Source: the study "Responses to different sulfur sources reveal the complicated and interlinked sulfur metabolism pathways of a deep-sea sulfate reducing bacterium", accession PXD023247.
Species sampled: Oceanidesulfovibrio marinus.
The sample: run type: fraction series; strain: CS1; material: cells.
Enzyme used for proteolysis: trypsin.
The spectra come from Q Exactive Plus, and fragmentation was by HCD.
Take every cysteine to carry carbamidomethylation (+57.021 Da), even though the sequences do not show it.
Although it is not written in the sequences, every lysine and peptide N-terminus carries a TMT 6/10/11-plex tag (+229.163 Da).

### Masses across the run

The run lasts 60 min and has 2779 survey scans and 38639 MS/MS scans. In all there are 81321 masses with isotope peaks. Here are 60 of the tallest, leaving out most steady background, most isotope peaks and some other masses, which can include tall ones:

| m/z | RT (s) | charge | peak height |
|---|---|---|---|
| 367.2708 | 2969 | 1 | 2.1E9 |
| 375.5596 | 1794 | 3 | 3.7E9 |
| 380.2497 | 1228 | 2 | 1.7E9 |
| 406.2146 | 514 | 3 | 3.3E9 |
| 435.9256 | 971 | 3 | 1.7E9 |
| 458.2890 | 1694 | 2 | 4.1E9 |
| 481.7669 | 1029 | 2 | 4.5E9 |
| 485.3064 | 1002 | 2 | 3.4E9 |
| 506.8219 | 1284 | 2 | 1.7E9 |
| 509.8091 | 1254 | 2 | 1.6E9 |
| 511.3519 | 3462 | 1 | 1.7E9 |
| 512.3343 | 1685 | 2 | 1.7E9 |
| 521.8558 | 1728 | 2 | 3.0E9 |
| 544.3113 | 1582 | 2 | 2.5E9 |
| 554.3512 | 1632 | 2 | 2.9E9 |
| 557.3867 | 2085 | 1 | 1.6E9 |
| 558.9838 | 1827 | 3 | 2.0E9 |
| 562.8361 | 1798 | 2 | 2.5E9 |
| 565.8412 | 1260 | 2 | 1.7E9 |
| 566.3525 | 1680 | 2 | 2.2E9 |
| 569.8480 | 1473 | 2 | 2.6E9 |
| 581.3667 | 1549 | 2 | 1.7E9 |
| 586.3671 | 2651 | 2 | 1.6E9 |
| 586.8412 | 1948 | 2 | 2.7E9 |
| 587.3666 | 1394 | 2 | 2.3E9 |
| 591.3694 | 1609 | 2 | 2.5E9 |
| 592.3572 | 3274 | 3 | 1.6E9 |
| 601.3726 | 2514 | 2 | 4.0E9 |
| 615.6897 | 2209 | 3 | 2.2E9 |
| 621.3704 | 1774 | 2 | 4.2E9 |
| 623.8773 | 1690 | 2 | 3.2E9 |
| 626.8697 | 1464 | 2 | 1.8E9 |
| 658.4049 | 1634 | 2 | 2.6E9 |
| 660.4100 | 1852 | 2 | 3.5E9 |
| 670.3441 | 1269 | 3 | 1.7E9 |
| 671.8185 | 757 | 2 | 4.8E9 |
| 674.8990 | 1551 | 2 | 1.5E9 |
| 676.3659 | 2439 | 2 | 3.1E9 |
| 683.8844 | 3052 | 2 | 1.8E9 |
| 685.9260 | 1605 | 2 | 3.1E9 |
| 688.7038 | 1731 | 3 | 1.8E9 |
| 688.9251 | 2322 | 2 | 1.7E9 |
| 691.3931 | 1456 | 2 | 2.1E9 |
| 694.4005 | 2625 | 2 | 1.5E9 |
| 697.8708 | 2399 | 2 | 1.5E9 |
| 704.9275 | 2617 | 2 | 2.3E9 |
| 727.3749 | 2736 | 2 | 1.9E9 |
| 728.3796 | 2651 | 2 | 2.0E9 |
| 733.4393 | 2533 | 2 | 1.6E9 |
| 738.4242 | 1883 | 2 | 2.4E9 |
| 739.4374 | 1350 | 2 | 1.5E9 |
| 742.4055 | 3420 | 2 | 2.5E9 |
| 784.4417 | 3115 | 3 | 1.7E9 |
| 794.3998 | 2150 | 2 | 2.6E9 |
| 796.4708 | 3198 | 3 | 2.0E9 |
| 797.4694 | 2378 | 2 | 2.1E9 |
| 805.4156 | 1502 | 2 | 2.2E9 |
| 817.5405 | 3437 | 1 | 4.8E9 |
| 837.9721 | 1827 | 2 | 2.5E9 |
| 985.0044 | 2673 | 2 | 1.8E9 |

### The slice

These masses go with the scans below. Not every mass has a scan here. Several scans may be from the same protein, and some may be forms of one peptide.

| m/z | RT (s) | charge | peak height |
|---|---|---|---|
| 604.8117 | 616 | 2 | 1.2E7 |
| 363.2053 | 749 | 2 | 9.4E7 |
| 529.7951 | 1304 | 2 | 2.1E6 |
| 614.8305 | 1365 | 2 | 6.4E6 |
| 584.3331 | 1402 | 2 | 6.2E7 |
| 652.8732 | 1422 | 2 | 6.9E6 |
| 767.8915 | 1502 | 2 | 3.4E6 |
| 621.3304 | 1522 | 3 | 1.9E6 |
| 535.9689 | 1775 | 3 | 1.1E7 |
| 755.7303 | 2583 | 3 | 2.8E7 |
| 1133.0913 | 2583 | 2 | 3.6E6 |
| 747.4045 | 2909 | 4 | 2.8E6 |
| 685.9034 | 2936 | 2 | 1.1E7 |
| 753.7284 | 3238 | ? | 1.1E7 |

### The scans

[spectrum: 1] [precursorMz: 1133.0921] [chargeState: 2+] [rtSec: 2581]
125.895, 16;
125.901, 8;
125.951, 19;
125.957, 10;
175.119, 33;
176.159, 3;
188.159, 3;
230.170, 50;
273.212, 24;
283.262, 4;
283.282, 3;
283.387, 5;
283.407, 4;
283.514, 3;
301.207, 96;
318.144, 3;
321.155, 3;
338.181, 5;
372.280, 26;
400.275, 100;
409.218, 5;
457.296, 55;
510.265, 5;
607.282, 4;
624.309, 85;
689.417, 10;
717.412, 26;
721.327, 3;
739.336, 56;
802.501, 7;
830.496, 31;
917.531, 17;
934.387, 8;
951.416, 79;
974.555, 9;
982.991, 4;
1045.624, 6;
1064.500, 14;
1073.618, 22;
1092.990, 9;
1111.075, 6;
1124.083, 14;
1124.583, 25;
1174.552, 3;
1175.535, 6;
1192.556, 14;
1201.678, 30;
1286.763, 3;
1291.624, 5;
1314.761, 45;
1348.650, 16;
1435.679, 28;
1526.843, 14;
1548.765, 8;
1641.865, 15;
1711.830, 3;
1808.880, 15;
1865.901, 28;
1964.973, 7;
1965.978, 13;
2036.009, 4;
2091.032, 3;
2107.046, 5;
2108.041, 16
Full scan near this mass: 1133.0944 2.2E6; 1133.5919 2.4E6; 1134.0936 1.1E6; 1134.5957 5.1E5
Peptide: AVGPYLSGVQIPDDNTAYR
Posterior probability: 99%
Other possibilities: nothing close
Protein: NADH-quinone oxidoreductase subunit L (E8L03_00070, A0ABX6NB69)
Fragment assignments:
* 400.275 = b2
* 301.207 = b1
* 624.309 = y5
* 951.416 = y8
* 739.336 = y6
* 457.296 = b3
* 230.170 = cleaved tag
* 1314.761 = b11
* 175.119 = y1
* 830.496 = b6
* 1201.678 = b10
* 1865.901 = y17
* 1435.679 = y13
* 717.412 = b5
* 372.280 = a2
* 1124.583 = precursor-NH3++
* 273.212 = a1
* 1073.618 = b9
* 917.531 = b7
* 1348.650 = y12
* 1808.880 = y16
* 1641.865 = b14
* 1064.500 = y9
* 1124.083 = precursor-H2O++
* 1192.556 = y10
* 1526.843 = b13
* 1965.978 = y18 iso1
* 689.417 = a5
* 974.555 = b8
* 1548.765 = y14
* 934.387 = y8-NH3
* 1964.973 = y18
* 802.501 = a6
* 1045.624 = a9
* 1175.535 = y10-NH3
* 409.218 = y3
* 338.181 = y2
* 1291.624 = y11
* 510.265 = y4
* 607.282 = y5-NH3
* 982.991 = y18++
* 321.155 = y2-NH3
* 721.327 = y6-H2O
* 1286.763 = a11
* 1711.830 = y15
* 1174.552 = y10-H2O
* 318.144 = GPY internal

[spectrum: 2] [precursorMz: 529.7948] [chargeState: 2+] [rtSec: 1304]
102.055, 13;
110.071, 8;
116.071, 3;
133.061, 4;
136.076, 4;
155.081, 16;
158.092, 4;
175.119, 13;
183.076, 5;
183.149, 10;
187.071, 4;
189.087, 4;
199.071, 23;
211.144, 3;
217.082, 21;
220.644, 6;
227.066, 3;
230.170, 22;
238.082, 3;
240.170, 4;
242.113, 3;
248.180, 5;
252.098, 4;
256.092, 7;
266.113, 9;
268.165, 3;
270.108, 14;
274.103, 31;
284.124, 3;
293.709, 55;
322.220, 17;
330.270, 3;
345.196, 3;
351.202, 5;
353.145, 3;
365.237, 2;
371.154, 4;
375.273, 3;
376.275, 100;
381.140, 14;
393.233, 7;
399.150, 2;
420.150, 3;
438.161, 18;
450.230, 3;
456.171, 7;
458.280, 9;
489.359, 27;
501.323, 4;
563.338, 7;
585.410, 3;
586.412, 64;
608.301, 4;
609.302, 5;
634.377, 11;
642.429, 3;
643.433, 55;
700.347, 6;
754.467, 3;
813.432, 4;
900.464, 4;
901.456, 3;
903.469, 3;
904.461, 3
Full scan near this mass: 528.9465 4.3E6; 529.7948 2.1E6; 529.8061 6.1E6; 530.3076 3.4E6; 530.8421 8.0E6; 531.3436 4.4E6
Peptide: YSGYLAR
Posterior probability: 65%
Other possibilities: something else (confidence 35%)
Protein: tRNA uridine 5-carboxymethylaminomethyl modification enzyme MnmG (mnmG, A0ABX6NBS9), if the peptide is right
Fragment assignments:
* 230.170 = cleaved tag
* 175.119 = y1
* 393.233 = b1
* 700.347 = b4
* 158.092 = y1-NH3
* 136.076 = Imm-Y
* 813.432 = b5
* 365.237 = a1
Likely interfering peptide: YIGAVDQGTTSSR, charge 3, m/z 528.61; its peaks: y4 450.230, b3 563.338, y6 608.301, b4 634.377

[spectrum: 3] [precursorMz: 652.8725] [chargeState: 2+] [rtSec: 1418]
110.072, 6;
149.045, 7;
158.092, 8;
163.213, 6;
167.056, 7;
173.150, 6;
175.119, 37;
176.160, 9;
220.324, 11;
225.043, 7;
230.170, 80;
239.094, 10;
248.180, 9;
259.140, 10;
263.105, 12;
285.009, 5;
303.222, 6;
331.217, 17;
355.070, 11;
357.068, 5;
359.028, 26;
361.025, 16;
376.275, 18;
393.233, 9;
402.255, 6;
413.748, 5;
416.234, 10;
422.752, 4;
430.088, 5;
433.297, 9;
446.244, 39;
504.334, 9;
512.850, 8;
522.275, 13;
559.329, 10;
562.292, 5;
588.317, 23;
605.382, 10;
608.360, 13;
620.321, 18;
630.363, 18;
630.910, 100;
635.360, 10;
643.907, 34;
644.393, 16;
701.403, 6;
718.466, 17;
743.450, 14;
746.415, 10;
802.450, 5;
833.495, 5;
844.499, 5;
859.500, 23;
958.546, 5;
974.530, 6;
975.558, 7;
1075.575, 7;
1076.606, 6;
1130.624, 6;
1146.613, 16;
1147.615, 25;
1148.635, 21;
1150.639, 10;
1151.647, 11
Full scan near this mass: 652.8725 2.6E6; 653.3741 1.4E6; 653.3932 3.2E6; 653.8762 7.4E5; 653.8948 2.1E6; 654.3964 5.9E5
Peptide: TDIAITNATR
Posterior probability: 99%
Other possibilities: nothing close
Protein: NADH-quinone oxidoreductase subunit L (E8L03_00070, A0ABX6NB69)
Fragment assignments:
* 230.170 = cleaved tag
* 446.244 = b2
* 175.119 = y1
* 859.500 = y8
* 630.363 = b4
* 331.217 = b1
* 743.450 = b5
* 559.329 = b3
* 259.140 = y2-NH3
* 746.415 = y7
* 158.092 = y1-NH3
* 974.530 = y9
* 303.222 = a1
* 1130.624 = b9
* 562.292 = y5
* 958.546 = b7
* 844.499 = b6
Likely interfering peptide: TAADLTAGK, charge 2, m/z 653.39; its peaks: y1 376.275, b2 402.255, y2 433.297, y3 504.334, b4 588.317, y4 605.382, b5 701.403, y5 718.466, b6 802.450, y6 833.495

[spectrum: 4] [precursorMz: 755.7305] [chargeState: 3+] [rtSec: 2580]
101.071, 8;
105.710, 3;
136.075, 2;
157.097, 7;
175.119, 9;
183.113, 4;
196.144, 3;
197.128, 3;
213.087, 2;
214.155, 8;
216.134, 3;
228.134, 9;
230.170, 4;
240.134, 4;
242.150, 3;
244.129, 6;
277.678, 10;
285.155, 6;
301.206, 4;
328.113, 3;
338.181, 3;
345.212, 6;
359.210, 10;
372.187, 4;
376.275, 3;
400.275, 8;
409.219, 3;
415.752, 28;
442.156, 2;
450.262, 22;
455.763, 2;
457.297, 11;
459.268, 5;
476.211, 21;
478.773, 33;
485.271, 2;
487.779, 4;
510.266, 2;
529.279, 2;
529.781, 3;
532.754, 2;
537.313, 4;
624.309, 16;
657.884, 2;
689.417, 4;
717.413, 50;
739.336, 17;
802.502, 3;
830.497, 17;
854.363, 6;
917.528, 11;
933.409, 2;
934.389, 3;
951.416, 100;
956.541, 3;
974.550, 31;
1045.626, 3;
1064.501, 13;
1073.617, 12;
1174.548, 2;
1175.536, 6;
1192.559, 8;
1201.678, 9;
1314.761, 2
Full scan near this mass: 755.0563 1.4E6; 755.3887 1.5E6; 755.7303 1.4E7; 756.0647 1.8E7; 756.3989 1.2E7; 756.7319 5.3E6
Same neutral mass as scan 1, in a different charge state and at about the same time. The peaks in common include that scan's y2, y3, y4, y5, y6, y8, y9 and y10.
Peptide: AVGPYLSGVQIPDDNTAYR
Posterior probability: 99%
Other possibilities: nothing close
Protein: NADH-quinone oxidoreductase subunit L (E8L03_00070, A0ABX6NB69)
Fragment assignments:
* 951.416 = y8
* 717.413 = b5
* 974.550 = b8
* 476.211 = y8++
* 830.497 = b6
* 739.336 = y6
* 624.309 = y5
* 1064.501 = y9
* 1073.617 = b9
* 457.297 = b3
* 917.528 = b7
* 1201.678 = b10
* 175.119 = y1
* 228.134 = VQ internal
* 1192.559 = y10
* 214.155 = QI-CO internal
* 101.071 = Imm-Q
* 400.275 = b2
* 157.097 = VG internal
* 244.129 = SGV internal
* 854.363 = y7
* 285.155 = GVQ internal
* 1175.536 = y10-NH3
* 372.187 = SGVQ internal
* 301.206 = b1
* 689.417 = a5
* 230.170 = cleaved tag
* 242.150 = QI internal
* 338.181 = y2
* 1045.626 = a9
* 802.502 = a6
* 956.541 = b8-H2O
* 934.389 = y8-NH3
* 409.219 = y3
* 328.113 = PDD internal
* 136.075 = Imm-Y
* 1314.761 = b11
* 510.266 = y4
* 213.087 = PD internal
* 1174.548 = y10-H2O
* 532.754 = y9++
* 442.156 = PDDN internal
* 933.409 = y8-H2O

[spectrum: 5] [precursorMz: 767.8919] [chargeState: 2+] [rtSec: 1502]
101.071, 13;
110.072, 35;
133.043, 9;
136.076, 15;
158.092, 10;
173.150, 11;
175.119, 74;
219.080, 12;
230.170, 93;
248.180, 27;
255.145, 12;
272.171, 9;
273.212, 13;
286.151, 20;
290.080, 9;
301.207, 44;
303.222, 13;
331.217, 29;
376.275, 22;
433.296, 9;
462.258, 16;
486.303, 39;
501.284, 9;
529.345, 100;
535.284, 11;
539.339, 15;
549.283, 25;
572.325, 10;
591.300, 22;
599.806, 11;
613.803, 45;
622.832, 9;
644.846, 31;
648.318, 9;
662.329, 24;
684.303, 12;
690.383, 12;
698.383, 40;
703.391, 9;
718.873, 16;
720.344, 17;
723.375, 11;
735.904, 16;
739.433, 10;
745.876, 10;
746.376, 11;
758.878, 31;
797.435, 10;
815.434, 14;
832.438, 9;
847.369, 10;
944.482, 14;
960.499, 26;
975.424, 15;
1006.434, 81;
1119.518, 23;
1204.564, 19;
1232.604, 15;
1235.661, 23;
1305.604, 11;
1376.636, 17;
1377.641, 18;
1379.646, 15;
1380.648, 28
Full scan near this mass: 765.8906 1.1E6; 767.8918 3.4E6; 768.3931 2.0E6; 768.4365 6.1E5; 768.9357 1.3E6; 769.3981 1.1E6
Peptide: TMEENGDLLQR
Posterior probability: 99%
Other possibilities: nothing close
Protein: Uncharacterized protein (DQK91_01040, A0A6P1ZL82)
Fragment assignments:
* 529.345 = y4
* 230.170 = cleaved tag
* 1006.434 = b7
* 175.119 = y1
* 758.878 = precursor-H2O++
* 331.217 = b1
* 1119.518 = b8
* 591.300 = b3
* 286.151 = y2-NH3
* 1204.564 = y10
* 720.344 = b4
* 462.258 = b2
* 1232.604 = b9
* 815.434 = y7
* 944.482 = y8
* 101.071 = Imm-Q
* 303.222 = a1
* 797.435 = y7-H2O
* 158.092 = y1-NH3

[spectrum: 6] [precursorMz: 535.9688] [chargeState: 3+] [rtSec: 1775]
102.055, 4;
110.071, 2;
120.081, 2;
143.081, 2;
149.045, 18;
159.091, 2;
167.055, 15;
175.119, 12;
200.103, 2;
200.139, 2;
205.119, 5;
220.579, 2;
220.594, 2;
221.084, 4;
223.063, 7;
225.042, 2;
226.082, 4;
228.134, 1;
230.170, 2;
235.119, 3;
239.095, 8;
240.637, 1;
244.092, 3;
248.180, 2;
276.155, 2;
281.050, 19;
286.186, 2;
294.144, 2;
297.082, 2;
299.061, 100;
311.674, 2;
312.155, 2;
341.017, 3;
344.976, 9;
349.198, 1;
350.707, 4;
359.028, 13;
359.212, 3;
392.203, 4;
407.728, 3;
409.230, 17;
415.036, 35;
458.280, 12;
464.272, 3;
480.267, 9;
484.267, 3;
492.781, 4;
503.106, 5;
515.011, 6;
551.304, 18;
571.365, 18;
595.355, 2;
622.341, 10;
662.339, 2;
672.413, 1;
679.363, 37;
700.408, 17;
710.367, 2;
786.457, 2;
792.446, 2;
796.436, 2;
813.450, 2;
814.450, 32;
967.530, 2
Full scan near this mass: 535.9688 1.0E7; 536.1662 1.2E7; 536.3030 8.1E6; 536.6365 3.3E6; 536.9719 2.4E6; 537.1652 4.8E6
Peptide: EVLENLGAAAPHR
Posterior probability: 99%
Other possibilities: nothing close
Protein: tRNA uridine 5-carboxymethylaminomethyl modification enzyme MnmG (mnmG, A0ABX6NBS9)
Fragment assignments:
* 679.363 = y7
* 814.450 = b5
* 551.304 = y5
* 571.365 = b3
* 700.408 = b4
* 409.230 = y3
* 175.119 = y1
* 458.280 = b2
* 622.341 = y6
* 480.267 = y4
* 205.119 = y3++
* 392.203 = y3-NH3
* 102.055 = Imm-E
* 226.082 = EN-H2O internal
* 244.092 = EN internal
* 235.119 = PH internal
* 359.212 = b1
* 200.139 = NL-CO internal
* 786.457 = a5
* 792.446 = y8
* 662.339 = y7-NH3
* 276.155 = y5++
* 230.170 = cleaved tag
* 796.436 = b5-H2O
* 200.103 = GAA internal
* 311.674 = y6++
* 143.081 = AA internal
* 110.071 = Imm-H
* 967.530 = b7-NH3
* 240.637 = y4++
* 228.134 = NL internal
* 672.413 = a4

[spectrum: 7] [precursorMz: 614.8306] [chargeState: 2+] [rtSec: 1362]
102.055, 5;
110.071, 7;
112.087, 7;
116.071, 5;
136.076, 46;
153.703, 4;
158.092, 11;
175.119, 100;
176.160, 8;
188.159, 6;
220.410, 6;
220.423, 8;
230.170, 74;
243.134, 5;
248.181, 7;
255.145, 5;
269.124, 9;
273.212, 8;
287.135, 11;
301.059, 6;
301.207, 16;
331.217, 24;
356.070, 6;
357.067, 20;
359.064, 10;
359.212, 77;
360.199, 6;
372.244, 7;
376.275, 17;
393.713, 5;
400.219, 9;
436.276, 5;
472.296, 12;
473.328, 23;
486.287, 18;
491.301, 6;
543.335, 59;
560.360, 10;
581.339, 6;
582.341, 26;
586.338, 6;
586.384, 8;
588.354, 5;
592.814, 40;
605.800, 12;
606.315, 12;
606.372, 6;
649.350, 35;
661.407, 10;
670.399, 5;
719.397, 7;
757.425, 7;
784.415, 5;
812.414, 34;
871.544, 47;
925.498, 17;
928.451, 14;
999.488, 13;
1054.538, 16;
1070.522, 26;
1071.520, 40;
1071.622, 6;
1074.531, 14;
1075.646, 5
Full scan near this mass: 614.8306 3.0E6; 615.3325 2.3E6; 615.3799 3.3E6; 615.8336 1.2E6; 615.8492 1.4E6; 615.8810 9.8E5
Peptide: AANYYLER
Posterior probability: 99%
Other possibilities: nothing close
Protein: NADH-quinone oxidoreductase subunit L (E8L03_00070, A0ABX6NB69)
Fragment assignments:
* 175.119 = y1
* 230.170 = cleaved tag
* 136.076 = Imm-Y
* 649.350 = b4
* 812.414 = b5
* 486.287 = b3
* 925.498 = b6
* 301.207 = b1
* 1054.538 = b7
* 928.451 = y7
* 606.315 = precursor-NH3++
* 287.135 = y2-NH3
* 158.092 = y1-NH3
* 400.219 = y3-NH3
* 273.212 = a1
* 112.087 = Imm-R-NH3
* 372.244 = b2
* 784.415 = a5
* 102.055 = Imm-E

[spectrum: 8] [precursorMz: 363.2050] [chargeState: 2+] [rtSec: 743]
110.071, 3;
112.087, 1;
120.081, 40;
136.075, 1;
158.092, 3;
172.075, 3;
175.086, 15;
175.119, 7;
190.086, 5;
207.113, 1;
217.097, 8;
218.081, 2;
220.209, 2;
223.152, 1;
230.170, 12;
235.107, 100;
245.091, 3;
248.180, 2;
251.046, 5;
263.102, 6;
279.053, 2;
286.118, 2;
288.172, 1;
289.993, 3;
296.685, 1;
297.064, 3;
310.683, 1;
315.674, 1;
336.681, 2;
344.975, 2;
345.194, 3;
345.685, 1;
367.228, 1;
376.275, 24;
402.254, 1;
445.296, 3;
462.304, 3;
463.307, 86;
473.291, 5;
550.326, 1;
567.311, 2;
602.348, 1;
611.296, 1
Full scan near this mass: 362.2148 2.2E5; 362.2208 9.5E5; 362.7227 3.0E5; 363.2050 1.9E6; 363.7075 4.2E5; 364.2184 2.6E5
Peptide: not identified

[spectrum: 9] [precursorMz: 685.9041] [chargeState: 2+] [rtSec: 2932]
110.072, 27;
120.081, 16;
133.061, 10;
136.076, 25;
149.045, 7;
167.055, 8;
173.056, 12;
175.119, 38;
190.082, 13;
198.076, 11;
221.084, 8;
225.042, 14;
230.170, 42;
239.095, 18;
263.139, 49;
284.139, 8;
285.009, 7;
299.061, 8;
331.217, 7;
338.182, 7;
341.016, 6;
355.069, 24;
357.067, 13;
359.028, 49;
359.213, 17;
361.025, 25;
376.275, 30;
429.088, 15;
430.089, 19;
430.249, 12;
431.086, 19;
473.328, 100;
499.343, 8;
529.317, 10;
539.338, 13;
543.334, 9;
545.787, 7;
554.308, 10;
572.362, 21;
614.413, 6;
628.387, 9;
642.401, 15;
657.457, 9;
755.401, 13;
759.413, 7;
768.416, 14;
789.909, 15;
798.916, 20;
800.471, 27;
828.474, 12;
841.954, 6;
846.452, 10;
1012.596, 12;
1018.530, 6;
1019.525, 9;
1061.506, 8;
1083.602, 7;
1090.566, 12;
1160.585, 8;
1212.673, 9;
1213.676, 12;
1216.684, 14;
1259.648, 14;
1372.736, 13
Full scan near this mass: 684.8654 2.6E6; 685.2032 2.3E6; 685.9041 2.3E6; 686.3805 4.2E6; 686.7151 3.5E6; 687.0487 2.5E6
Peptide: EALSGLPWIR
Posterior probability: 90%
Other possibilities: nothing close
Protein: Uncharacterized protein (DQK91_01040, A0A6P1ZL82)
Fragment assignments:
* 230.170 = cleaved tag
* 175.119 = y1
* 800.471 = b6
* 359.213 = b1
* 430.249 = b2
* 1012.596 = y9
* 828.474 = y7
* 554.308 = y4-NH3
* 543.334 = b3
* 331.217 = a1
* 1083.602 = b8

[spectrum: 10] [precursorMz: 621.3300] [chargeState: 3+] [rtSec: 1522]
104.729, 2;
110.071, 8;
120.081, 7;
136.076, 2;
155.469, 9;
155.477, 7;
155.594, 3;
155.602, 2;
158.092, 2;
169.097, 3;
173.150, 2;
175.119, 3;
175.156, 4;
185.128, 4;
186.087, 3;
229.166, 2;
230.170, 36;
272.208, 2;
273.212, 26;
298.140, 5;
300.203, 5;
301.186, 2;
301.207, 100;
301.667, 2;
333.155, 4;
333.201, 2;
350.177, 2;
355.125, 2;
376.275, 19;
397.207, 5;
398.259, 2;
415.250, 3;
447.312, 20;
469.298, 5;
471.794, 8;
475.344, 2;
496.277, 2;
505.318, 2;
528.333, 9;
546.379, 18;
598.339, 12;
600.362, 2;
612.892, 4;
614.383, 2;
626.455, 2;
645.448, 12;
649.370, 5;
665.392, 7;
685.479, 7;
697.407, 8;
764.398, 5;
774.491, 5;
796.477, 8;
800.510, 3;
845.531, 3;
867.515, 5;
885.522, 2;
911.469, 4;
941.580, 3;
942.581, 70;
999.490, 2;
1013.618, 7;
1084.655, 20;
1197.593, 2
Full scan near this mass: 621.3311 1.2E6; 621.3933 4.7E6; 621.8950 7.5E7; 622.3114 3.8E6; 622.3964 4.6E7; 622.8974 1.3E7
Peptide: NAIHPTAANYYLER
Posterior probability: 40%
Other possibilities: something else (confidence 60%)
Protein: NADH-quinone oxidoreductase subunit L (E8L03_00070, A0ABX6NB69), if the peptide is right
Fragment assignments:
* 230.170 = cleaved tag
* 528.333 = b3
* 110.071 = Imm-H
* 665.392 = b4
* 175.119 = y1
* 415.250 = b2
* 999.490 = y8
* 158.092 = y1-NH3
* 1197.593 = y10
* 333.201 = b4++
* 136.076 = Imm-Y

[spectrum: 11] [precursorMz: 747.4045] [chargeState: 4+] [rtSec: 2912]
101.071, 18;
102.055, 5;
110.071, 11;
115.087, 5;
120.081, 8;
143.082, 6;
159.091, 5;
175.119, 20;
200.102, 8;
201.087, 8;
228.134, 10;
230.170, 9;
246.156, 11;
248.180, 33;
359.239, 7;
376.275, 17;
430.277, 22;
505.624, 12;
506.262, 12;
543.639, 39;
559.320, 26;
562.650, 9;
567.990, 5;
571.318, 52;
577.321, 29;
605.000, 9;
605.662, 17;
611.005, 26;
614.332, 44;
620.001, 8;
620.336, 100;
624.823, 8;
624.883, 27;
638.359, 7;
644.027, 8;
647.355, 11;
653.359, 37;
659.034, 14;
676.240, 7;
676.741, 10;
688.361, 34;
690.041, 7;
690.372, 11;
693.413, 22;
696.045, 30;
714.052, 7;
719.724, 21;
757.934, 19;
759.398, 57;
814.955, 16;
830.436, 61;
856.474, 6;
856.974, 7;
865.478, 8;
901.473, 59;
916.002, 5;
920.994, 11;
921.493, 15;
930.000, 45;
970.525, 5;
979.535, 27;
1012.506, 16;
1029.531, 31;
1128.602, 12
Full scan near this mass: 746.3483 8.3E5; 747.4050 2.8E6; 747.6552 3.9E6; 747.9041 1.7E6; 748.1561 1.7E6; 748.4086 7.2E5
Peptide: no peptide assigned

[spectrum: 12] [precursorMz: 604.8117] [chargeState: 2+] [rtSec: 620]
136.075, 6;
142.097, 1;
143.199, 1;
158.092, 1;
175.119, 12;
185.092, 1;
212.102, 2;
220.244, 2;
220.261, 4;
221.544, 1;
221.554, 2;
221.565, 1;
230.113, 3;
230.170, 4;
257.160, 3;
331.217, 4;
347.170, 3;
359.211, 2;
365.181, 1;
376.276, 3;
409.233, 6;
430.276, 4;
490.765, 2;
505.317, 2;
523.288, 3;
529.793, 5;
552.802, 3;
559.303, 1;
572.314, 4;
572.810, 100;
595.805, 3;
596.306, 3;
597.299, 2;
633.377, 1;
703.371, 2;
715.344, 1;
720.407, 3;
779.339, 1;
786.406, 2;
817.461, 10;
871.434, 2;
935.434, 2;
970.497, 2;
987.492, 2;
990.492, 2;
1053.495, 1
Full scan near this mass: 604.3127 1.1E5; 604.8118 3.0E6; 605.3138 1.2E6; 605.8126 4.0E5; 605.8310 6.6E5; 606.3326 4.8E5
Peptide: EM(+15.99)GSEGVVR
Posterior probability: 85%
Other possibilities: something else (confidence 15%)
Protein: Uncharacterized protein (E8L03_15310, A0ABX6NHV0)
Fragment assignments:
* 572.810 = precursor-CH4SO++
* 175.119 = y1
* 331.217 = a1
* 230.170 = cleaved tag
* 430.276 = y4
* 596.306 = precursor-H2O++ iso1
* 595.805 = precursor-H2O++
* 257.160 = y2-NH3
* 871.434 = b7-CH4SO
* 786.406 = y8-CH4SO
* 359.211 = b1
* 703.371 = y7
* 970.497 = b8-CH4SO
* 935.434 = b7
* 779.339 = b5
* 715.344 = b5-CH4SO
* 158.092 = y1-NH3

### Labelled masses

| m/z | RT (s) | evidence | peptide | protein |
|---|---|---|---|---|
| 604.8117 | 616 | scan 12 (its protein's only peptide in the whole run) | EM(+15.99)GSEGVVR | Uncharacterized protein (A0ABX6NHV0) (rests on one peptide) |
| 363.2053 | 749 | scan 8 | unlabelled | - |
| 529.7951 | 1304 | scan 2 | YSGYLAR (uncertain) | mnmG, if the peptide is right |
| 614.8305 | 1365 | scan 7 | AANYYLER | NADH-quinone oxidoreductase subunit L (A0ABX6NB69) |
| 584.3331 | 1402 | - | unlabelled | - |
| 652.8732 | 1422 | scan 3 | TDIAITNATR | NADH-quinone oxidoreductase subunit L (A0ABX6NB69) |
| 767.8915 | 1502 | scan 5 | TMEENGDLLQR | Uncharacterized protein (A0A6P1ZL82) |
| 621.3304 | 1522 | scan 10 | NAIHPTAANYYLER (only a guess) | NADH-quinone oxidoreductase subunit L (A0ABX6NB69), if the peptide is right |
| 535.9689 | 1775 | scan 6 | EVLENLGAAAPHR | mnmG |
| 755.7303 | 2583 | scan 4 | AVGPYLSGVQIPDDNTAYR | NADH-quinone oxidoreductase subunit L (A0ABX6NB69) |
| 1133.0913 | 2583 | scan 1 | AVGPYLSGVQIPDDNTAYR | NADH-quinone oxidoreductase subunit L (A0ABX6NB69) |
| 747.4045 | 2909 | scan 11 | unlabelled | - |
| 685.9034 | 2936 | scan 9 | EALSGLPWIR | Uncharacterized protein (A0A6P1ZL82) |
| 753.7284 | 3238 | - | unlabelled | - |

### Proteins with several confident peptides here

- Scans 1, 3, 4 and 7: 3 peptides of NADH-quinone oxidoreductase subunit L (E8L03_00070, A0ABX6NB69). These scans cover residues 207-216, 581-599 and 610-617 of its 644 residues. Scan 10 may belong here too.
- Scans 5 and 9: 2 peptides of Uncharacterized protein (DQK91_01040, A0A6P1ZL82). These scans cover residues 122-131 and 342-352 of its 432 residues.